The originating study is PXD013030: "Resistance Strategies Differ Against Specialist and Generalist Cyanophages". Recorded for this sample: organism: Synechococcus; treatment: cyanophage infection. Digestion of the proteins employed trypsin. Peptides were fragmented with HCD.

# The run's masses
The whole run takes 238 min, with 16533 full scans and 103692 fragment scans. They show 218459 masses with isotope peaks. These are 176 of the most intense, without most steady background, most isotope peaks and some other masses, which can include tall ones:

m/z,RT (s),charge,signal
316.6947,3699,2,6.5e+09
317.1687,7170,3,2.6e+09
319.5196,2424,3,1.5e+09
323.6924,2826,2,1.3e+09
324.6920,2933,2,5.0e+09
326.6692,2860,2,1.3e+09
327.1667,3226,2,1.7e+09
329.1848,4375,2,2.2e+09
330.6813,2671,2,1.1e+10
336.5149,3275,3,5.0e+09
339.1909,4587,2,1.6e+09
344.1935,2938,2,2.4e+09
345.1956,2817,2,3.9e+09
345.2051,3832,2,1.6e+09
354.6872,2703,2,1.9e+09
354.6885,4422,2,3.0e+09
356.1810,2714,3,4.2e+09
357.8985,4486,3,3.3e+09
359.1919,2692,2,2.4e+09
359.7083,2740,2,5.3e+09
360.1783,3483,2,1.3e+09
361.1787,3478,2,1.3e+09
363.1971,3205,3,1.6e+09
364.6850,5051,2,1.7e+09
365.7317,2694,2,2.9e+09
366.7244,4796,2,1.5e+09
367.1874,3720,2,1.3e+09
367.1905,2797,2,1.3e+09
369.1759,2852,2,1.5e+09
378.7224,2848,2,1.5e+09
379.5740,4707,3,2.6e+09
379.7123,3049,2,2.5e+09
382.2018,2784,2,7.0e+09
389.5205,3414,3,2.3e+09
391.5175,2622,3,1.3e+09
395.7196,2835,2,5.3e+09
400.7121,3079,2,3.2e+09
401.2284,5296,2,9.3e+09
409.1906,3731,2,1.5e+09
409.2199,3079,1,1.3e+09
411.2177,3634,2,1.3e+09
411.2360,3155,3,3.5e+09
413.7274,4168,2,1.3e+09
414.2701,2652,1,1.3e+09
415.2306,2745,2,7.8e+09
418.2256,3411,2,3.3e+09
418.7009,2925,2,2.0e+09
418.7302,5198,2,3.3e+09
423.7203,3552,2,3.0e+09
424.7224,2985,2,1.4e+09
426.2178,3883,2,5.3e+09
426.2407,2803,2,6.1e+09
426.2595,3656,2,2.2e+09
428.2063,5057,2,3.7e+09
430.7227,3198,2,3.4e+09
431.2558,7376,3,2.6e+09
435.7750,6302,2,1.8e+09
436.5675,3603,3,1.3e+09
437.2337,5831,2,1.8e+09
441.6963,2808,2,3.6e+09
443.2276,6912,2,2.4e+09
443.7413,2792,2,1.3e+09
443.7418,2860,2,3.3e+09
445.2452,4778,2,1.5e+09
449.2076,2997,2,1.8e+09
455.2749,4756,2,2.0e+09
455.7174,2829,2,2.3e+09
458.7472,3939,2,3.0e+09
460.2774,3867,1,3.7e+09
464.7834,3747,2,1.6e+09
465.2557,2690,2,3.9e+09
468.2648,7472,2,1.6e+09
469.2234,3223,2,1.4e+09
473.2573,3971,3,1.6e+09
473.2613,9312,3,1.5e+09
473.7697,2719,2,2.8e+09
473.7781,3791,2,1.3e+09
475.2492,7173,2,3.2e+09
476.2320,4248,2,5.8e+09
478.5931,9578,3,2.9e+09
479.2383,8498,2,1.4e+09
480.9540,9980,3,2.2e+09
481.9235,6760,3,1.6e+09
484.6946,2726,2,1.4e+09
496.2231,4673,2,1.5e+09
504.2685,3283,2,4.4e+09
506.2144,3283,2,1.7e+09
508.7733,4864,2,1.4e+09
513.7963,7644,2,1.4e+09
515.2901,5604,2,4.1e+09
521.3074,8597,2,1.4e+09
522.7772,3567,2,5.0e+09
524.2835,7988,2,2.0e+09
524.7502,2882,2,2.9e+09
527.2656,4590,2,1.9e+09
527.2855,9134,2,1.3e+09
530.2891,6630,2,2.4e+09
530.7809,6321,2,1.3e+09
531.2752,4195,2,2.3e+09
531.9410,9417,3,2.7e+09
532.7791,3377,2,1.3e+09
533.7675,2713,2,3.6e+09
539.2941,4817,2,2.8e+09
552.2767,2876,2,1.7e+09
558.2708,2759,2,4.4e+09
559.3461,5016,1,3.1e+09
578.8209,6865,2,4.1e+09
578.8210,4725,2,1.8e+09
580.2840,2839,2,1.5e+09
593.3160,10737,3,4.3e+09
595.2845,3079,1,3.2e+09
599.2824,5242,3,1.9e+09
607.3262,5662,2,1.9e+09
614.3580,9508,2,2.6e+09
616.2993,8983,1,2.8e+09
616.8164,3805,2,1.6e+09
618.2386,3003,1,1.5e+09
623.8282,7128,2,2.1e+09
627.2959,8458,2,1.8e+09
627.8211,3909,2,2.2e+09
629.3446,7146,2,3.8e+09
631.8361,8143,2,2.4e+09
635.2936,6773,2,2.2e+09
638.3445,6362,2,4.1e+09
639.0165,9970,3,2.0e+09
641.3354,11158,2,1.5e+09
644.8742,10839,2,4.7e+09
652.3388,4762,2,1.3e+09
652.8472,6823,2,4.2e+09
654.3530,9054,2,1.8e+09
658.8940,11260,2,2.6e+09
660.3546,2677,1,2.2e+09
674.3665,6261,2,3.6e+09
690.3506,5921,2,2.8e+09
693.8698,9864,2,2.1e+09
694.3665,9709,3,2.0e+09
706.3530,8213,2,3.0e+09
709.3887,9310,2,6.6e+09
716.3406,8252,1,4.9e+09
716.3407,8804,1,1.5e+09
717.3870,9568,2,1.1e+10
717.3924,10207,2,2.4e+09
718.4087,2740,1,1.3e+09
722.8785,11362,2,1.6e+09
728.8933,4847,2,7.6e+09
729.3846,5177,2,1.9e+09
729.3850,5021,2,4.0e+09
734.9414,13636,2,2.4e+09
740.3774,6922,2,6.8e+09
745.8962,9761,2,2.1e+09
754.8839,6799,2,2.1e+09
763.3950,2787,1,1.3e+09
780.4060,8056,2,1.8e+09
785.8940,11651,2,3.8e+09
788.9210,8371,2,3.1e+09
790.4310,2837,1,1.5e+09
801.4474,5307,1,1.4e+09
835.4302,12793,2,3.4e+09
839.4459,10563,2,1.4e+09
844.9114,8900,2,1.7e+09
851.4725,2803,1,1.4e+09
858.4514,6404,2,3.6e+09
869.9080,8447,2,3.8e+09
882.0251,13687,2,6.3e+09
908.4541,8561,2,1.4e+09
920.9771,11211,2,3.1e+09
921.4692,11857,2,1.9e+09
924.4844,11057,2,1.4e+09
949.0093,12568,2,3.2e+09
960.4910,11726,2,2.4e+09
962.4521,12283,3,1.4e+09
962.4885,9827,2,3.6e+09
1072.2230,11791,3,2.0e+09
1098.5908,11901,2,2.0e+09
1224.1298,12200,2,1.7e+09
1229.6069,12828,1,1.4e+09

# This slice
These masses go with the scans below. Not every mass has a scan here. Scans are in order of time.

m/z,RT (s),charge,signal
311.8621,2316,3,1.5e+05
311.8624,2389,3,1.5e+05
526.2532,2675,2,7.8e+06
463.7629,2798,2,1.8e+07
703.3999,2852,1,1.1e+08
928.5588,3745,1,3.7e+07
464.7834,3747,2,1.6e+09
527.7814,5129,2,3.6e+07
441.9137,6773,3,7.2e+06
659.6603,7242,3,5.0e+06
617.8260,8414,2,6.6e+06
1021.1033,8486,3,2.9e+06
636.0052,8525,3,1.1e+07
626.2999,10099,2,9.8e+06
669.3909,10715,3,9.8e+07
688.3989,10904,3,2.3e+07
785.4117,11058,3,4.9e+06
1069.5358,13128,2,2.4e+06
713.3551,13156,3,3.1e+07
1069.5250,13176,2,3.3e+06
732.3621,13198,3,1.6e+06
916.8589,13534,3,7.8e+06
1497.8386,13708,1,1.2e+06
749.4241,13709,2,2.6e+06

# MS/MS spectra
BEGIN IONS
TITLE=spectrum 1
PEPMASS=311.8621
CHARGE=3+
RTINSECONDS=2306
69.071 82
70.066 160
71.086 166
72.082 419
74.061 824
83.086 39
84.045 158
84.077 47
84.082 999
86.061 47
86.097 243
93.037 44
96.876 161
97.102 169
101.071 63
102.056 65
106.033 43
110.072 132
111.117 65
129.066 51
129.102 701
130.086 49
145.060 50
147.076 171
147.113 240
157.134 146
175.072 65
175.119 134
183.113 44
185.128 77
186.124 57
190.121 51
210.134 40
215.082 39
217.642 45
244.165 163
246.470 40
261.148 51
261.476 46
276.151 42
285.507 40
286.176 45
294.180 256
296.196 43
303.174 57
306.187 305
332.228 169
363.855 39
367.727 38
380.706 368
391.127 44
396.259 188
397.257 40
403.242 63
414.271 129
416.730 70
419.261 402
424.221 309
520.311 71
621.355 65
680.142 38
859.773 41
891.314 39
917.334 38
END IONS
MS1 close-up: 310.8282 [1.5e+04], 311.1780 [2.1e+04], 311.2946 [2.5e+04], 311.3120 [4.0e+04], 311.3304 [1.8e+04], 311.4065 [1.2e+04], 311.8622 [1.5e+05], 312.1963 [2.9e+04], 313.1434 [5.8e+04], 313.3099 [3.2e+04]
Plausible peptides: {"KALTTSGKK": "very high"}
Labelled peaks: imm. K-NH3 84.082; y1^2 74.061; y1-H2O 129.102; y4 419.261; precursor-NH3^3 306.187; imm. L/I 86.097; y1 147.113; b4-H2O 396.259; y3 332.228; b4 414.271; y5 520.311; y6 621.355; y8^2 403.242; y1-NH3 130.086; internal ALT 286.176; b2-NH3 183.113; b3-NH3 296.196; y4^2 210.134; y7^2 367.727

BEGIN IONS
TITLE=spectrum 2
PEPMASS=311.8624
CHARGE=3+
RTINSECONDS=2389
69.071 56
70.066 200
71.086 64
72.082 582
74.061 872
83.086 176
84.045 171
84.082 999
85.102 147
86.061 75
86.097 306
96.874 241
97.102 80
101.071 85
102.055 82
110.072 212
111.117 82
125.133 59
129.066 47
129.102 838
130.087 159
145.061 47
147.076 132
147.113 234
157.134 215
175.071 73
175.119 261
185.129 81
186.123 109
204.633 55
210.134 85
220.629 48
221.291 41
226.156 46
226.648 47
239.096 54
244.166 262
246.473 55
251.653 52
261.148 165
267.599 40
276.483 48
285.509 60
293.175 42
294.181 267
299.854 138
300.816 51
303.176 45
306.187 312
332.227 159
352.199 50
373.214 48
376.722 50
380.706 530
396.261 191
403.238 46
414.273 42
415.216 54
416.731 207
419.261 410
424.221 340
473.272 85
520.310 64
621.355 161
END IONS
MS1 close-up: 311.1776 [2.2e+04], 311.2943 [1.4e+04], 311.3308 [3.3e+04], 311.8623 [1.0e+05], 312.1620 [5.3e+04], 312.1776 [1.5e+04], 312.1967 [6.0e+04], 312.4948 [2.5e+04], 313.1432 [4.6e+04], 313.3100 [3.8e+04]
The same precursor as scan 1. Recurring here: that scan's y1, y1^2, y3, y4, y4^2, y5, y6 and y8^2.
Plausible peptides: {"KALTTSGKK": "very high"}
Labelled peaks: imm. K-NH3 84.082; y1^2 74.061; y1-H2O 129.102; y4 419.261; precursor-NH3^3 306.187; imm. L/I 86.097; y1 147.113; b4-H2O 396.261; y6 621.355; y3 332.227; y1-NH3 130.087; y4^2 210.134; y5 520.310; y5-H2O^2 251.653; y8^2 403.238; b4 414.273

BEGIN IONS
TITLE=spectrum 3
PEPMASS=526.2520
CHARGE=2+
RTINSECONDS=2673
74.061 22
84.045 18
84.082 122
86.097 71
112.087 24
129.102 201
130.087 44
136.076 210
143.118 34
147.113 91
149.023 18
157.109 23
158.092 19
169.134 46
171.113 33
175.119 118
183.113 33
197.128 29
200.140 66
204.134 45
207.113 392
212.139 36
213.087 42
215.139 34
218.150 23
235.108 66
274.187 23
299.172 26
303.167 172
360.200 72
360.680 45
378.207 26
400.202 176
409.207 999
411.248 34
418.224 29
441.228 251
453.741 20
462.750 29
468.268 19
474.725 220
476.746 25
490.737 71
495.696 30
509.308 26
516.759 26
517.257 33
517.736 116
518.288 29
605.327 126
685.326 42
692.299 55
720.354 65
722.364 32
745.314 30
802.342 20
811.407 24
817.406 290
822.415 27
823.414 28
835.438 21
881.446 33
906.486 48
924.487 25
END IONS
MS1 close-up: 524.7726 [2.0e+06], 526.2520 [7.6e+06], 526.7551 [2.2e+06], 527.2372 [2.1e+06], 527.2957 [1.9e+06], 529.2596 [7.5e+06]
Plausible peptides: unassigned

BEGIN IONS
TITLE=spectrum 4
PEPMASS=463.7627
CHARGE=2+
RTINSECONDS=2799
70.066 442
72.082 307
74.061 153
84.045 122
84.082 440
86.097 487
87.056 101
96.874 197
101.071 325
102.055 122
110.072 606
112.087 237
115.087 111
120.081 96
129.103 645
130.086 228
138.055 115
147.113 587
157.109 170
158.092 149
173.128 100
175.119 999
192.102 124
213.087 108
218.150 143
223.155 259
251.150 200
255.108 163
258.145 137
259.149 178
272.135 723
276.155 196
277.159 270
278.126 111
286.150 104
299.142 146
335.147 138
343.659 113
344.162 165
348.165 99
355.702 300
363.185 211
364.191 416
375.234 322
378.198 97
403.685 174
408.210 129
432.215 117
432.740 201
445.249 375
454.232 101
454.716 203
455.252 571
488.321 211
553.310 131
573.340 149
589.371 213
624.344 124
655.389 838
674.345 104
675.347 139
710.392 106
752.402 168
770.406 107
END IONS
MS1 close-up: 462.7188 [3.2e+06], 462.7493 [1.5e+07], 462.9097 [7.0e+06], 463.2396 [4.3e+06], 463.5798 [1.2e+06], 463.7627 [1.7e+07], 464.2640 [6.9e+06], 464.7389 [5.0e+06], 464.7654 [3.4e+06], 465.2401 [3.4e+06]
Plausible peptides: {"RDPALAQR": "very high"}
Labelled peaks: y1 175.119; y6 655.389; b2 272.135; precursor-NH3^2 455.252; imm. L/I 86.097; imm. P 70.066; imm. Q 101.071; b5^2 277.159; imm. R-NH3 112.087; y1-H2O 157.109; b7 752.402; b2-NH3 255.108; y1-NH3 158.092; b5 553.310; b6 624.344; imm. Q-NH3 84.045; y7 770.406; y2-NH3 286.150

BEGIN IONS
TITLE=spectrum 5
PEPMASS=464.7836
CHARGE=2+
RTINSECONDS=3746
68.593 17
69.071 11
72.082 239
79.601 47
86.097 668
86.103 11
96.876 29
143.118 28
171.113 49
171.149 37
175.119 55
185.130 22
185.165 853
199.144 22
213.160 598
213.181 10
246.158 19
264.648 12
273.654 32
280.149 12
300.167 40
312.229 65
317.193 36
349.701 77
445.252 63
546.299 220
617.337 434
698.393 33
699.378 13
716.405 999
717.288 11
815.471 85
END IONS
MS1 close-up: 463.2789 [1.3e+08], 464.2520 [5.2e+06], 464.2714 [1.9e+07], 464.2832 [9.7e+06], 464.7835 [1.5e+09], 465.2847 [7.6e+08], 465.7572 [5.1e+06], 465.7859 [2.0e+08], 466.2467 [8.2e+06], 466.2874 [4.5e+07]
Plausible peptides: {"IVVATQAAR": "very high"}
Labelled peaks: y7 716.405; a2 185.165; imm. L/I 86.097; b2 213.160; y6 617.337; imm. V 72.082; y5 546.299; y8 815.471; y7-H2O^2 349.701; b3 312.229; y4 445.252; y1 175.119; internal VA 171.113; y3-NH3 300.167; internal VV-CO 171.149; y3 317.193; y7-H2O 698.393; y5^2 273.654; internal VA-CO 143.118; internal VV 199.144; y2 246.158; y7-NH3 699.378; y5-H2O^2 264.648

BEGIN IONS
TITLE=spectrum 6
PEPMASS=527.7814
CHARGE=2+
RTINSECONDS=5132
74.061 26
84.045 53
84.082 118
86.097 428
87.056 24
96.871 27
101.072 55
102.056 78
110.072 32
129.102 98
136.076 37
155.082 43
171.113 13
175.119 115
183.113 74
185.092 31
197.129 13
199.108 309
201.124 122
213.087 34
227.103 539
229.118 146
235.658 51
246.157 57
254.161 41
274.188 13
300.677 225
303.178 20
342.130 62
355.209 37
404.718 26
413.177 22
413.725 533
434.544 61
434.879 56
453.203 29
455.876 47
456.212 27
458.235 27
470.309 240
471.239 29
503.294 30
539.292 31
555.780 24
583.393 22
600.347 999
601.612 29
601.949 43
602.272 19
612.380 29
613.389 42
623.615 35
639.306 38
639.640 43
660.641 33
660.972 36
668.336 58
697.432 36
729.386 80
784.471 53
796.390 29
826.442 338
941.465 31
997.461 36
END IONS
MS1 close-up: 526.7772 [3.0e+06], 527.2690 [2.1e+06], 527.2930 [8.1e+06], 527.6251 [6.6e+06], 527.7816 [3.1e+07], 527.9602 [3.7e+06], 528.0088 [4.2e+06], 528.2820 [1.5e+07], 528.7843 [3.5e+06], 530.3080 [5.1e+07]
Plausible peptides: {"IDPEPSLQR": "very high"}
Labelled peaks: y5 600.347; internal PE 227.103; y7^2 413.725; imm. L/I 86.097; y7 826.442; internal PE-CO 199.108; y5^2 300.677; b2 229.118; a2 201.124; y1 175.119; y6 729.386; imm. E 102.056; internal DPE 342.130; imm. Q 101.072; imm. E-H2O 84.045; internal DP 213.087; internal PS 185.092; y8 941.465; y4 503.294; y8^2 471.239; y7-H2O^2 404.718; y2 303.178
Another precursor seems to contribute: RPTPSEQSNLPVVR, charge 3, m/z 527.29; its peaks: b2 254.161; y2 274.188; b3 355.209; y4 470.309; b5 539.292; y5 583.393; b6 668.336; y6 697.432; y7 784.471; b7 796.390

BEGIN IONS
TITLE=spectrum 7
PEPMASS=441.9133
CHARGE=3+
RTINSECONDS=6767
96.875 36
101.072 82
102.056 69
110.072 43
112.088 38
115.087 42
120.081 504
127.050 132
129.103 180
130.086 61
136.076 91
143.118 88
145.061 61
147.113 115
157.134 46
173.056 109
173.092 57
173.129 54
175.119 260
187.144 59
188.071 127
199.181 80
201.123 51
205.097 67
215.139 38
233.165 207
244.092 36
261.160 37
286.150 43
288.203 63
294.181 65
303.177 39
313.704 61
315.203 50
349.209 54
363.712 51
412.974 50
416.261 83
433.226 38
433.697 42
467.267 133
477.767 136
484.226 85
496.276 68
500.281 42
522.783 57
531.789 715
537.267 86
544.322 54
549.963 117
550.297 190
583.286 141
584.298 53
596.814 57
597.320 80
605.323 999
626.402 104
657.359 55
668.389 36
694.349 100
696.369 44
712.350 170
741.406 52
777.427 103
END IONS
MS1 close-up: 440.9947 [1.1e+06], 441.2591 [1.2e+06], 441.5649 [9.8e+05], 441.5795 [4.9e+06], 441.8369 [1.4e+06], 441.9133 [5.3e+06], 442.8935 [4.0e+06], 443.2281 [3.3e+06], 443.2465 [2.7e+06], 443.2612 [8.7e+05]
Plausible peptides: {"LFERPQTYLR with an M+1 precursor": "very high"}
Labelled peaks: y9^2 605.323; y8^2 531.789; imm. F 120.081; y1 175.119; a2 233.165; y7^2 467.267; y6 777.427; imm. Y 136.076; imm. Q 101.072; y9-NH3^2 isotope 597.320; imm. E 102.056; y2 288.203; y8-H2O^2 522.783; y9-NH3^2 596.814; internal ER 286.150; imm. R-NH3 112.088; b2 261.160

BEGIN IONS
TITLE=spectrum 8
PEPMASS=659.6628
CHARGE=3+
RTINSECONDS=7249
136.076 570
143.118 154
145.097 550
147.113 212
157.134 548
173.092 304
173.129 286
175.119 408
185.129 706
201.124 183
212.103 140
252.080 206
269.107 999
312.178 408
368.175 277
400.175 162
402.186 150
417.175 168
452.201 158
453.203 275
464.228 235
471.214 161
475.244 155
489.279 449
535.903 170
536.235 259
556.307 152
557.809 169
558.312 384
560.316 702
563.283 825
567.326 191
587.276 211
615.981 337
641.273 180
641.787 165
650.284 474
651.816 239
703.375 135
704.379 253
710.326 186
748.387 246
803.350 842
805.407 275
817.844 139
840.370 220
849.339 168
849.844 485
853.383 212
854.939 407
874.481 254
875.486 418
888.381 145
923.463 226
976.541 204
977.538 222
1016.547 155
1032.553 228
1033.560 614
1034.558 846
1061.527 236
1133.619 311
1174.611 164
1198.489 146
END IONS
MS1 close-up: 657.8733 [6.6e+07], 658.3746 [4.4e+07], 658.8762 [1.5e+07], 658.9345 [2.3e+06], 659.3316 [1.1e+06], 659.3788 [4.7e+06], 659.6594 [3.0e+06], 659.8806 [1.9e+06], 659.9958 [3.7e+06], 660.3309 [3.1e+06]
Plausible peptides: {"MHVNPSHLEQLQPGFDK": "very high"}
Labelled peaks: b2 269.107; b7 803.350; y5 563.283; y15^2 854.939; y16^3 615.981; b3 368.175; y14^2 805.407; y13^2 748.387; y9 1061.527; y16^2 923.463; y1 147.113; b10^2 587.276; internal PGFD 417.175; y10 1174.611; b7^2 402.186

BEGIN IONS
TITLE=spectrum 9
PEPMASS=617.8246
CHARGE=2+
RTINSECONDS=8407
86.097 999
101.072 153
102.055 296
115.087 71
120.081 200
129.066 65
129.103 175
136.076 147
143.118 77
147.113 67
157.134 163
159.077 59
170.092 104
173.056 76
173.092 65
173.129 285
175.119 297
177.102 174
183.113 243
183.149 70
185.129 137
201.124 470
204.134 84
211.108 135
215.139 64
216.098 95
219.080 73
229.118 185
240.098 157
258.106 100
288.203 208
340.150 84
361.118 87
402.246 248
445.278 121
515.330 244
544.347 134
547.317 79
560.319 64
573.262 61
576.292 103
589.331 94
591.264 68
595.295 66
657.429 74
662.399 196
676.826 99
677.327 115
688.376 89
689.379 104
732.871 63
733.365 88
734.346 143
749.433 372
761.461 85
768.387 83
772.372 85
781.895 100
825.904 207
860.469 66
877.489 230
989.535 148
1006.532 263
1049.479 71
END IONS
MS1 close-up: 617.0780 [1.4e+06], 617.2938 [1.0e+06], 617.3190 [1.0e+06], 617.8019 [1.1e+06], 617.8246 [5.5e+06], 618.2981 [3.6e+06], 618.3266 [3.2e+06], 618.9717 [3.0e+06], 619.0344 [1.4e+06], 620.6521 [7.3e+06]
Plausible peptides: {"EVEQSFINLR": "very high"}
Labelled peaks: imm. L/I 86.097; a2 201.124; y6 749.433; y1 175.119; a1 102.055; y8 1006.532; y3 402.246; y4 515.330; y7 877.489; y2 288.203; imm. F 120.081; y5 662.399; b2 229.118; imm. Q 101.072; b2-H2O 211.108; internal QS 216.098; b3-H2O 340.150; y7-NH3 860.469

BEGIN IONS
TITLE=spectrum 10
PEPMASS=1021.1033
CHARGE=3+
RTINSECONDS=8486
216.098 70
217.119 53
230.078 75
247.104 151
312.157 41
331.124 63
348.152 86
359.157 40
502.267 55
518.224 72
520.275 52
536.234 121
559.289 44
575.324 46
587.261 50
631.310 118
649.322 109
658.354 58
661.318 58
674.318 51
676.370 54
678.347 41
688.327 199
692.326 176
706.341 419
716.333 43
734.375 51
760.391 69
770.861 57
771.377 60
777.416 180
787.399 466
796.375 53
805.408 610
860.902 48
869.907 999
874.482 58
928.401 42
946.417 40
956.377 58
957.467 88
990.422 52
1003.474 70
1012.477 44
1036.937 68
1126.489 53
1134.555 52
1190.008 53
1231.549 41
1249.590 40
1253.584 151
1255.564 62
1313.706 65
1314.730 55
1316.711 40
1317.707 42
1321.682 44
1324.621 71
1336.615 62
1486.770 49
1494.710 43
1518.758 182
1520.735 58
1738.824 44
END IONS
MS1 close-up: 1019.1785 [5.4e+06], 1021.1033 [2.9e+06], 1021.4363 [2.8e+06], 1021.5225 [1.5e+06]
Plausible peptides: not identified

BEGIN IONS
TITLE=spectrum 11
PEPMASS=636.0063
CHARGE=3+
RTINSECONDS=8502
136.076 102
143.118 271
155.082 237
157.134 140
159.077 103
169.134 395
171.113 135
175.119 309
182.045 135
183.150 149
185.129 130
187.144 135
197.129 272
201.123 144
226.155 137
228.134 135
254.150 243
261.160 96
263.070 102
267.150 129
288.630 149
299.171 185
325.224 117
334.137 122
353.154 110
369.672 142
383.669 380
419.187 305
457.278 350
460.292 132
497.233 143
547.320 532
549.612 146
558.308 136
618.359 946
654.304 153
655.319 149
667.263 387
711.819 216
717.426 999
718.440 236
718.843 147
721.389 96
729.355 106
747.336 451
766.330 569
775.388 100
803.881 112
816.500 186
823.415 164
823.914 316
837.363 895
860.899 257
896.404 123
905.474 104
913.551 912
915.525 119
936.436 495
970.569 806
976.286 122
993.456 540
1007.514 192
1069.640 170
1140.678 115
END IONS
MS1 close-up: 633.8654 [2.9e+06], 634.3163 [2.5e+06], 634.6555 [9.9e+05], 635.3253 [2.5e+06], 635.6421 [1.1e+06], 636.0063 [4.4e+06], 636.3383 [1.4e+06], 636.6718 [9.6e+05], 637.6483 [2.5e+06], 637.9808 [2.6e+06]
Plausible peptides: {"HTNPC[+57.0215]GVAVGPVVASALTR": "very high"}
Labelled peaks: y7 717.426; y6 618.359; y9 913.551; b8 837.363; y10 970.569; b7 766.330; b10 993.456; y5 547.320; b9 936.436; internal PV-CO 169.134; b6 667.263; b7^2 383.669; y9^2 457.278; y1 175.119; b8^2 419.187; internal PV 197.129; internal VA-CO 143.118; internal VGP 254.150; internal GP 155.082; y8 816.500; y11 1069.640; b10^2 497.233; internal AL-CO 157.134; internal VA 171.113; internal GVA 228.134; y4 460.292; internal AL 185.129; b6^2 334.137; y12 1140.678; b3 353.154; internal AS 159.077

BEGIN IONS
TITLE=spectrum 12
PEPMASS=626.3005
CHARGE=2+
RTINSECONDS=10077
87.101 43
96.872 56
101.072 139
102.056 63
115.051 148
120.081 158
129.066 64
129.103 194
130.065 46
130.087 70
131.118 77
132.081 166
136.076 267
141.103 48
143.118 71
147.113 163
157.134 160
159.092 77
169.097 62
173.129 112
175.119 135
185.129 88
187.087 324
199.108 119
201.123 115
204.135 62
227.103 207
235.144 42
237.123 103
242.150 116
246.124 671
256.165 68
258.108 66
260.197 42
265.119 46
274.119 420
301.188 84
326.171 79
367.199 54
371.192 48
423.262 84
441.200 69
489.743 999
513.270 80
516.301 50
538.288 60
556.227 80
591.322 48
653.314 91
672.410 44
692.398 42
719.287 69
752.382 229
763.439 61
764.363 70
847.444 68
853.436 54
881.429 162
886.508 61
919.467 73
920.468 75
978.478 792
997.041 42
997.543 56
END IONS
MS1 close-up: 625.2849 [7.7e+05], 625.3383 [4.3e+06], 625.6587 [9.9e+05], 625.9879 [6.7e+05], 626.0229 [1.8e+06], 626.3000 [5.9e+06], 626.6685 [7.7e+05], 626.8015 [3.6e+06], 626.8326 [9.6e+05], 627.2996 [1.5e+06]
Plausible peptides: {"SWPEVDDYLK": "very high"}
Labelled peaks: y8^2 489.743; y8 978.478; a2 246.124; b2 274.119; imm. Y 136.076; y6 752.382; internal PE 227.103; y1-H2O 129.103; y1 147.113; y7 881.429; internal PE-CO 199.108; y5 653.314; y3 423.262; internal PEVDD 556.227; internal PEV 326.171; imm. W 159.092; y1-NH3 130.087; internal PEVD 441.200; internal PEVDDY 719.287; imm. E 102.056; y4 538.288; y2 260.197

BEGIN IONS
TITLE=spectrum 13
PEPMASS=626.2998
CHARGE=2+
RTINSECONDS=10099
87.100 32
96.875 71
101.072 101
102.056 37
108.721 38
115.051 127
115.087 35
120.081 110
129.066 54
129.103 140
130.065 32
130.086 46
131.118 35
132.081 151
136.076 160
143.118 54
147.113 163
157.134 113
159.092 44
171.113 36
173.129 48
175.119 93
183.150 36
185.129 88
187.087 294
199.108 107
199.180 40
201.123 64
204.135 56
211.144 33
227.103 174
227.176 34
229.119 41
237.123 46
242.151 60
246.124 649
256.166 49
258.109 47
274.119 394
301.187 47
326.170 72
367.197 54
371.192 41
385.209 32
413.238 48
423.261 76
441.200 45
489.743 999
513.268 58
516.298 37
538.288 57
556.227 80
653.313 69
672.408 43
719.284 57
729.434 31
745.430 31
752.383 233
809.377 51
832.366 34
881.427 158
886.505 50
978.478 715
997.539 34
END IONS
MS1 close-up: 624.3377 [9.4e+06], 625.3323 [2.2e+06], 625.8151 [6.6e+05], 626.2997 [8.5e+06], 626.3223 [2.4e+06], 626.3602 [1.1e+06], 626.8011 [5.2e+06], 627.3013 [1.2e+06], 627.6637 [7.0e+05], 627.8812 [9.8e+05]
Same precursor as scan 12 and at about the same time. Shared peaks include scan 12's y1, y3, y4, y5, y6, y7, y8 and y8^2.
Plausible peptides: {"SWPEVDDYLK": "very high"}
Labelled peaks: y8^2 489.743; y8 978.478; a2 246.124; b2 274.119; y6 752.383; internal PE 227.103; y1 147.113; imm. Y 136.076; y7 881.427; y1-H2O 129.103; internal PE-CO 199.108; internal PEVDD 556.227; y3 423.261; internal PEV 326.170; y5 653.313; internal EV-CO 201.123; y4 538.288; internal PEVDDY 719.284; y1-NH3 130.086; internal PEVD 441.200; imm. W 159.092; internal EV 229.119; imm. E 102.056

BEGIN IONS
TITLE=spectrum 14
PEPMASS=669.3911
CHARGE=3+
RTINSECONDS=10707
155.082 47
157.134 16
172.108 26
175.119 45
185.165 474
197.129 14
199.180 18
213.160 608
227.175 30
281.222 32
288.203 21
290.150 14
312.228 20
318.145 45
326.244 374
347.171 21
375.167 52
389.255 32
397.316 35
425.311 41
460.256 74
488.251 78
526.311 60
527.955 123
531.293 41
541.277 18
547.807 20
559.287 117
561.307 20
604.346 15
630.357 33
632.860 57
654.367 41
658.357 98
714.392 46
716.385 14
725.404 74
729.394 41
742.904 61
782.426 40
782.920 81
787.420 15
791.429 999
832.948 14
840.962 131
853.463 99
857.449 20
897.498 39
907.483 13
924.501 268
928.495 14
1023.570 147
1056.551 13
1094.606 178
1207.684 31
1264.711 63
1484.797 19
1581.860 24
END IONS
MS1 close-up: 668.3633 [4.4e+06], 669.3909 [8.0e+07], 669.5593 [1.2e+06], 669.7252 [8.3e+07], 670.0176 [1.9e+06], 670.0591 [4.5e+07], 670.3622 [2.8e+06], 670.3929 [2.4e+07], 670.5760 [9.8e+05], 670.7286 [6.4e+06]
Plausible peptides: {"VIIVPGYGLAVAQAQHTLR": "very high"}
Labelled peaks: y15^2 791.429; b2 213.160; a2 185.165; b3 326.244; y8 924.501; y10 1094.606; y9 1023.570; y16^2 840.962; internal PGYGLA 559.287; y7 853.463; y15-NH3^2 782.920; internal PGYGL 488.251; y6 725.404; y12 1264.711; y14^2 742.904; y4 526.311; y12^2 632.860; internal PGYG 375.167; internal PG 155.082; y13^2 714.392; y1 175.119; internal PGY 318.145; y5 654.367; b4 425.311; y15-H2O^2 782.426; y17^2 897.498; a4 397.316; y3 389.255; y11 1207.684; internal II 227.175; y15 1581.860; y2 288.203; y10^2 547.807; y14 1484.797; internal II-CO 199.180; y11^2 604.346; internal VP 197.129; y8-NH3 907.483

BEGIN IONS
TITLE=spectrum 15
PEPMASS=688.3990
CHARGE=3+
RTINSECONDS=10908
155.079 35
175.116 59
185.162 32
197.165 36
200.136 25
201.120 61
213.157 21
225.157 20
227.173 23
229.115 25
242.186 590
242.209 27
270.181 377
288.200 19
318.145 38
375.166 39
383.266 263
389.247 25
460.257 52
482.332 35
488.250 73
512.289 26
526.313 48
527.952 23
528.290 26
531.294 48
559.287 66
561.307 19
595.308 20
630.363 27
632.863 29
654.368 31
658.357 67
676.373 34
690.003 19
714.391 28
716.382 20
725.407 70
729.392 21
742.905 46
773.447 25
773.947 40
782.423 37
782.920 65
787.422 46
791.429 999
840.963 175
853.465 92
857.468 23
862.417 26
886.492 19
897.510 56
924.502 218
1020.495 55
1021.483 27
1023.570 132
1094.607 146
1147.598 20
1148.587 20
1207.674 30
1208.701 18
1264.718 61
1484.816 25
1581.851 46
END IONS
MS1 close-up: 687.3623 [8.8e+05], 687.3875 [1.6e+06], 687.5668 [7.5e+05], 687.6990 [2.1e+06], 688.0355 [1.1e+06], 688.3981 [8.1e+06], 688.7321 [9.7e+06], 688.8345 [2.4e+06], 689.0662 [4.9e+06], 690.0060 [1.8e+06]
Relative to scan 14, the neutral mass is about 57.02 Da heavier. The peaks in common include that scan's y12, y12^2, y13^2, y14^2, y15, y15^2, y16^2 and y17^2. Moved by the same mass: scan 14's b2 to 270.181, b3 to 383.266, b4 to 482.332.
Plausible peptides: {"[+57.0215]-VIIVPGYGLAVAQAQHTLR": "moderate"}
Labelled peaks: y15^2 791.429; a2 242.186; b2 270.181; b3 383.266; y8 924.502; y16^2 840.963; y10 1094.607; y9 1023.570; y7 853.465; internal PGYGL 488.250; y6 725.407; internal PGYGLA 559.287; y15-NH3^2 782.920; y12 1264.718; y1 175.116; y17^2 897.510; y4 526.313; y14^2 742.905; y15 1581.851; internal PGYG 375.166; internal PGY 318.145; y15-H2O^2 782.423; b4 482.332; y5 654.368; y12^2 632.863; y13^2 714.391; y9^2 512.289; y3 389.247; y2 288.200

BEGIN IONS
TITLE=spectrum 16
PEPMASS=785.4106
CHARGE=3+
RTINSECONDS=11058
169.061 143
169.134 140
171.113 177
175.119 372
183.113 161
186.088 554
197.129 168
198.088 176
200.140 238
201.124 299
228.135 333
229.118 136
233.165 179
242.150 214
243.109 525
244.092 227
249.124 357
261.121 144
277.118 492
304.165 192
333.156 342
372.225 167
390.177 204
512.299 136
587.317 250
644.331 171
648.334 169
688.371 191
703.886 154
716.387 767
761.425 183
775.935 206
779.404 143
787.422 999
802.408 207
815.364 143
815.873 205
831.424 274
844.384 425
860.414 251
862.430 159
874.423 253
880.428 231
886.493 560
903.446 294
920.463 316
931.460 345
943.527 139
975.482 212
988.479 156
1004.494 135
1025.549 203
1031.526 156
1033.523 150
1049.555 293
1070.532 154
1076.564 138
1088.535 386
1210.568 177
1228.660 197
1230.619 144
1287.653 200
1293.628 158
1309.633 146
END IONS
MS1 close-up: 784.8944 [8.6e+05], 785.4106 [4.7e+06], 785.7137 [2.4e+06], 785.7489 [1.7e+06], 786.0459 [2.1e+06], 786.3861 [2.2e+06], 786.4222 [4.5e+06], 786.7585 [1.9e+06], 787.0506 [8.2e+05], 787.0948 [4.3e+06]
Plausible peptides: {"EVYK[+57.0215]ALSIDAGTYVAGFSHLR": "moderate", "E[+57.0215]VYKALSIDAGTYVAGFSHLR": "very low"}
Same sequence; the site is what is uncertain.
Labelled peaks (top candidate): y7 787.422; y6 716.387; y8 886.493; y1 175.119; internal VAG 228.135; a2 201.124; y9 1049.555; b7-NH3 831.424; internal DAG 244.092; b12-H2O 1287.653; b6 761.425; b12-H2O^2 644.331; b5 648.334; precursor-H2O^3 779.404; b8-H2O 943.527; b9 1076.564; y4 512.299; b2 229.118

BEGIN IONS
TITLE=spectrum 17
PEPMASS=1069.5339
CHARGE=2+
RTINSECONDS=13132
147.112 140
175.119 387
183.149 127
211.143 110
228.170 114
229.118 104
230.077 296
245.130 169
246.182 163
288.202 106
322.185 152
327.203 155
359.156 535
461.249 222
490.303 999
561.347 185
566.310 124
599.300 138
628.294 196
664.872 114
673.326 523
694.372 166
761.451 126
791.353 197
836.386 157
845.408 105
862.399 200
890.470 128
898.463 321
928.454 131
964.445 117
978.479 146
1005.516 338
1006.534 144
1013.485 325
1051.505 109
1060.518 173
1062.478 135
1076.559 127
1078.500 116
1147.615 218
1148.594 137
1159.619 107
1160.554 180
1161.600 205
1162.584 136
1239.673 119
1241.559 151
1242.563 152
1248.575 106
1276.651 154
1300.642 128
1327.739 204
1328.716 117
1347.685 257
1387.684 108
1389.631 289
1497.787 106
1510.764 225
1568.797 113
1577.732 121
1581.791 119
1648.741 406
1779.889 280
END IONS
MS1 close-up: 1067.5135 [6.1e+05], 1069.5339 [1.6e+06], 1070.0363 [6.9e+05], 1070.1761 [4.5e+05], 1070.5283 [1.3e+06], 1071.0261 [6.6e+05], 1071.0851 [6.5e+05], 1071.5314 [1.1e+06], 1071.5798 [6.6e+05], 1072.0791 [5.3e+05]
Plausible peptides: {"KDDPTAYAEAWESLAPFVK": "high"}
Labelled peaks: y4 490.303; b3 359.156; b15 1648.741; y16 1779.889; y12 1347.685; y13 1510.764; y10 1147.615; b8 862.399; b7 791.353; b6 628.294; y5 561.347; precursor-H2O^2 1060.518; internal PF 245.130; y2 246.182; y11 1276.651; y1 147.112; b10 1062.478; y9 1076.559; y7 761.451; b14 1577.732; y14 1581.791; y2-H2O 228.170; b11 1248.575

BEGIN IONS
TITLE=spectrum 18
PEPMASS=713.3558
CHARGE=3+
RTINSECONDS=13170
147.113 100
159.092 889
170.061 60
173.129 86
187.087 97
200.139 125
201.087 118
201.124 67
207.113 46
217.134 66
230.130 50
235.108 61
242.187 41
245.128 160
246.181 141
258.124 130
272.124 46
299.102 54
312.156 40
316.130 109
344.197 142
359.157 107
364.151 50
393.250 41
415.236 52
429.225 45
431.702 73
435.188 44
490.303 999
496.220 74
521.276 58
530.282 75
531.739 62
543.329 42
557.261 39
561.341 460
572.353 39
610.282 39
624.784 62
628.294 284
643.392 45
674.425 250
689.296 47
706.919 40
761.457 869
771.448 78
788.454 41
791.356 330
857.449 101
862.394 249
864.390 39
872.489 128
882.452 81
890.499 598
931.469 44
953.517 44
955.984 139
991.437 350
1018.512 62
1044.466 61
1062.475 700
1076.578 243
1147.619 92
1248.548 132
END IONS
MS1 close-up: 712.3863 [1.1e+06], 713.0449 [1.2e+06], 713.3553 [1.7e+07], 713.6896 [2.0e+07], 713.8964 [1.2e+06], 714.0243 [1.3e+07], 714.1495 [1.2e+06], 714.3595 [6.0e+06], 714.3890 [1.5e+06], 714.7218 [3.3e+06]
Same neutral mass as scan 17, in a different charge state. The peaks in common include scan 17's b11, y1, y2, y4, y5, y7, y9 and y10.
Plausible peptides: {"KDDPTAYAEAWESLAPFVK": "very high"}
Labelled peaks: y4 490.303; imm. W 159.092; y7 761.457; b10 1062.475; y8 890.499; y5 561.341; b9 991.437; b7 791.356; b6 628.294; y6 674.425; b8 862.394; y9 1076.578; internal PF 245.128; internal PFV 344.197; y2 246.181; b11 1248.548; internal AW 258.124; y8-H2O 872.489; internal AE 201.087; internal WE 316.130; b3 359.157; y1 147.113; y10 1147.619; internal SL-CO 173.129; y9-NH3^2 530.282; b9^2 496.220; b8^2 431.702; internal SL 201.124; internal PF-CO 217.134; b11^2 624.784; b10^2 531.739; internal AY 235.108; b10-H2O 1044.466; internal APFV 415.236; internal AW-CO 230.130; internal YAE 364.151; b12^2 689.296; internal AEA 272.124; internal AY-CO 207.113; internal AYAE 435.188; y3 393.250; b5 557.261; b6-H2O 610.282

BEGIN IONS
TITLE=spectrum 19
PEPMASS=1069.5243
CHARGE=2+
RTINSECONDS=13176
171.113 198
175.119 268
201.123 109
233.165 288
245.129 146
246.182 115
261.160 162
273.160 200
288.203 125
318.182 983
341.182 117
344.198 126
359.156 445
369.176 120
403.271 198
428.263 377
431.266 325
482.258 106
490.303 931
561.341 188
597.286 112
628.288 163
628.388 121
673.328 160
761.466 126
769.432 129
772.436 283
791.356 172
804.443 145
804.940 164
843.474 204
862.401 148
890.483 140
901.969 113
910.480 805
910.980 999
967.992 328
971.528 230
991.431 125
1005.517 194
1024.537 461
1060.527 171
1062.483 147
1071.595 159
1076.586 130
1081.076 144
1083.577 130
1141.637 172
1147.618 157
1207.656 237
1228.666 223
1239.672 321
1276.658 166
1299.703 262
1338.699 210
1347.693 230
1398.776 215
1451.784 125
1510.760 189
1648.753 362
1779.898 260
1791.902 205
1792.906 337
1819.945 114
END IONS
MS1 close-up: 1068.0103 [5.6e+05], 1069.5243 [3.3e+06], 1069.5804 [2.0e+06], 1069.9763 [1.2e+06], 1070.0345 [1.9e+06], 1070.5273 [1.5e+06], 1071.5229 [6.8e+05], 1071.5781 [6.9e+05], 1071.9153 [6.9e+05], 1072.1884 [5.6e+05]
Same neutral mass as scan 18, at another charge and at about the same time. Recurring here: that scan's b9, b10, y2, y4, y5, y7, y9 and y10.
Plausible peptides: {"KDDPTAYAEAWESLAPFVK": "very high"}
Labelled peaks: y4 490.303; b3 359.156; b15 1648.753; y16 1779.898; y12 1347.693; y13 1510.760; y5 561.341; b7 791.356; precursor-H2O^2 1060.527; y11 1276.658; b6 628.288; y10 1147.618; b8 862.401; b10 1062.483; y9 1076.586; y7 761.466; internal PFV 344.198; b9 991.431; y2 246.182

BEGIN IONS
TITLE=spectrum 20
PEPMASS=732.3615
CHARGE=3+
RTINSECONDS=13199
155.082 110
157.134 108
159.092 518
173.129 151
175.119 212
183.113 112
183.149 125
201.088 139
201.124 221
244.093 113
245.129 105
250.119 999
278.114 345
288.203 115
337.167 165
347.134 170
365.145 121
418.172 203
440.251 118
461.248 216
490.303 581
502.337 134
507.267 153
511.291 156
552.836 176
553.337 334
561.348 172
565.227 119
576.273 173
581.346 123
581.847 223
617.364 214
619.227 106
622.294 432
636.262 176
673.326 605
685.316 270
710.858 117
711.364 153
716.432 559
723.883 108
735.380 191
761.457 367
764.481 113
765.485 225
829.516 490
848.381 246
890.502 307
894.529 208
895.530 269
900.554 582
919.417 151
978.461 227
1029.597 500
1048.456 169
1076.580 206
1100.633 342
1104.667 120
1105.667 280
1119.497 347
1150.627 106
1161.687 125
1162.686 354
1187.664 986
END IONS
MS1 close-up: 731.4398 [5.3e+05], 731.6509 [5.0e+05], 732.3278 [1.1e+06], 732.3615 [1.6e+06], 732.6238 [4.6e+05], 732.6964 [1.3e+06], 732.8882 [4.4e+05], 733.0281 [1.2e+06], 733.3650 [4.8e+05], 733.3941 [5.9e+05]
Plausible peptides: {"K[+57.0215]DDPTAYAEAWESLAPFVK": "low", "KD[+57.0215]DPTAYAEAWESLAPFVK": "very low", "KDD[+57.0215]PTAYAEAWESLAPFVK": "very low"}
Same sequence; the site is what is uncertain.
Labelled peaks (top candidate): y4 490.303; imm. W 159.092; y7 761.457; b10 1119.497; y8 890.502; b6 685.316; b7 848.381; y9 1076.580; b9 1048.456; b8 919.417

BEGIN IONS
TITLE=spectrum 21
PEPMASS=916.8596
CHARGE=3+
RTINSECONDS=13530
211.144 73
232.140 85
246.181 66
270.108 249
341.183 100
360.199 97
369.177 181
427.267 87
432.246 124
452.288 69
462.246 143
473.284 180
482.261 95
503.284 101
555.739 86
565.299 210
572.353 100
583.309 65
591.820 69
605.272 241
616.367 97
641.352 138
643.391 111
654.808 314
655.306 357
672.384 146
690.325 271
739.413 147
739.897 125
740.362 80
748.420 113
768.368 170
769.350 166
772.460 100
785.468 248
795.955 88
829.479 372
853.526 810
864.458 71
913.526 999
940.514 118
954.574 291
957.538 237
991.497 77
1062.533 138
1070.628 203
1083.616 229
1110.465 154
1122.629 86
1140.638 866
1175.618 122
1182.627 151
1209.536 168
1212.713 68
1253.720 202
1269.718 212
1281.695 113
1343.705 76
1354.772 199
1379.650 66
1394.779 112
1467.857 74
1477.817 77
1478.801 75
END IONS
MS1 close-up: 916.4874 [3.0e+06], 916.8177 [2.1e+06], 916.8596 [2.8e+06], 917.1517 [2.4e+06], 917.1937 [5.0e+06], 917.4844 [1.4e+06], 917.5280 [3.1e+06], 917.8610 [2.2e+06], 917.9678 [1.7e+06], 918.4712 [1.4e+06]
Plausible peptides: {"RYAAPLLQPGDVLTIGETPLAVIQGR": "high"}
Labelled peaks: b8 913.526; y11 1140.638; y8 853.526; y9 954.574; internal PGD 270.108; b7 785.468; y10 1083.616; y12 1253.720; y13 1354.772; internal PGDV 369.177; y4 473.284; b11 1182.627; b14-H2O^2 739.413; b6 672.384; b4 462.246; b12^2 641.352; b14^2 748.420; b12 1281.695; b13 1394.779; y6 643.391; y5 572.353; y3 360.199; internal PGDVL 482.261; b15-H2O^2 795.955; y8^2 427.267; y11-H2O 1122.629; y2 232.140; b14-H2O 1477.817; b14-NH3 1478.801; y14 1467.857; internal PL 211.144; b11^2 591.820; internal PLLQ 452.288; b11-NH3^2 583.309

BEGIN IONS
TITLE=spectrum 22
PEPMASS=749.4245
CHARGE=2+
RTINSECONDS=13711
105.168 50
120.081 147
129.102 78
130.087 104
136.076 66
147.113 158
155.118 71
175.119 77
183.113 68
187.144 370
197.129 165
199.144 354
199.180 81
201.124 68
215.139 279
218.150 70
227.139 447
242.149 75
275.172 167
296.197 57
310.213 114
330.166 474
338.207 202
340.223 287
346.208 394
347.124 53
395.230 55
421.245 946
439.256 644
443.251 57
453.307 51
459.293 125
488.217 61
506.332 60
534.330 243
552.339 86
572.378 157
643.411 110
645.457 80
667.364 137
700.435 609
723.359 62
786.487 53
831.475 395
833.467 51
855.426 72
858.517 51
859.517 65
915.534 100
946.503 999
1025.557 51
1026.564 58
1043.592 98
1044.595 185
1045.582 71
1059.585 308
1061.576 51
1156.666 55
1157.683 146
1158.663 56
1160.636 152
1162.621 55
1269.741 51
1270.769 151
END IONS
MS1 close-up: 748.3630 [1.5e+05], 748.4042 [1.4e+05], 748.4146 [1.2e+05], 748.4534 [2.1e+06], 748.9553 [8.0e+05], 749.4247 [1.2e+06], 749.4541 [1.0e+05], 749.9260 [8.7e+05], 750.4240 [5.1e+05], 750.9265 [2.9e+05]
Plausible peptides: {"[-17.0265]-QLITLDMGALIAGAK": "very high"}
Labelled peaks: y10 946.503; b4-H2O 421.245; b4 439.256; y8 700.435; internal TLD 330.166; y9 831.475; y4 346.208; internal IT-CO 187.144; y11 1059.585; internal IT 215.139; b5-H2O 534.330; b3 338.207; y3 275.172; a2 197.129; y1 147.113; y6 572.378; y12 1160.636; b6 667.364; y5 459.293; a3 310.213; y7 643.411; y1-NH3 130.087; b5 552.339; y1-H2O 129.102; internal GAL 242.149; b8 855.426; y2 218.150; y2-NH3 201.124; internal ITLD 443.251

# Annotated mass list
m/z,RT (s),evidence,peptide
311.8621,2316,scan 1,KALTTSGKK
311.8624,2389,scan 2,KALTTSGKK
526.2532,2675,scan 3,unknown
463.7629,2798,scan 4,RDPALAQR
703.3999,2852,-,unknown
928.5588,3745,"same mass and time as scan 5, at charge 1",IVVATQAAR
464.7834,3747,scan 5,IVVATQAAR
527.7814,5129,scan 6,IDPEPSLQR
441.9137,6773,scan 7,LFERPQTYLR with an M+1 precursor
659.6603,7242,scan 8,MHVNPSHLEQLQPGFDK
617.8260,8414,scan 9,EVEQSFINLR
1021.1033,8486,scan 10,unknown
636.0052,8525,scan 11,HTNPC[+57.0215]GVAVGPVVASALTR
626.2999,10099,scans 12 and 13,SWPEVDDYLK
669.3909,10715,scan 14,VIIVPGYGLAVAQAQHTLR
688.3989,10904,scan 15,[+57.0215]-VIIVPGYGLAVAQAQHTLR (uncertain)
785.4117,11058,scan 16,EVYK[+57.0215]ALSIDAGTYVAGFSHLR (uncertain)
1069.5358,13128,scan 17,KDDPTAYAEAWESLAPFVK
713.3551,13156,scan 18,KDDPTAYAEAWESLAPFVK
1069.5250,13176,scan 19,KDDPTAYAEAWESLAPFVK
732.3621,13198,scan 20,K[+57.0215]DDPTAYAEAWESLAPFVK (only a guess)
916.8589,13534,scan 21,RYAAPLLQPGDVLTIGETPLAVIQGR
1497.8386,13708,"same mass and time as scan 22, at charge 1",[-17.0265]-QLITLDMGALIAGAK
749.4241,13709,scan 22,[-17.0265]-QLITLDMGALIAGAK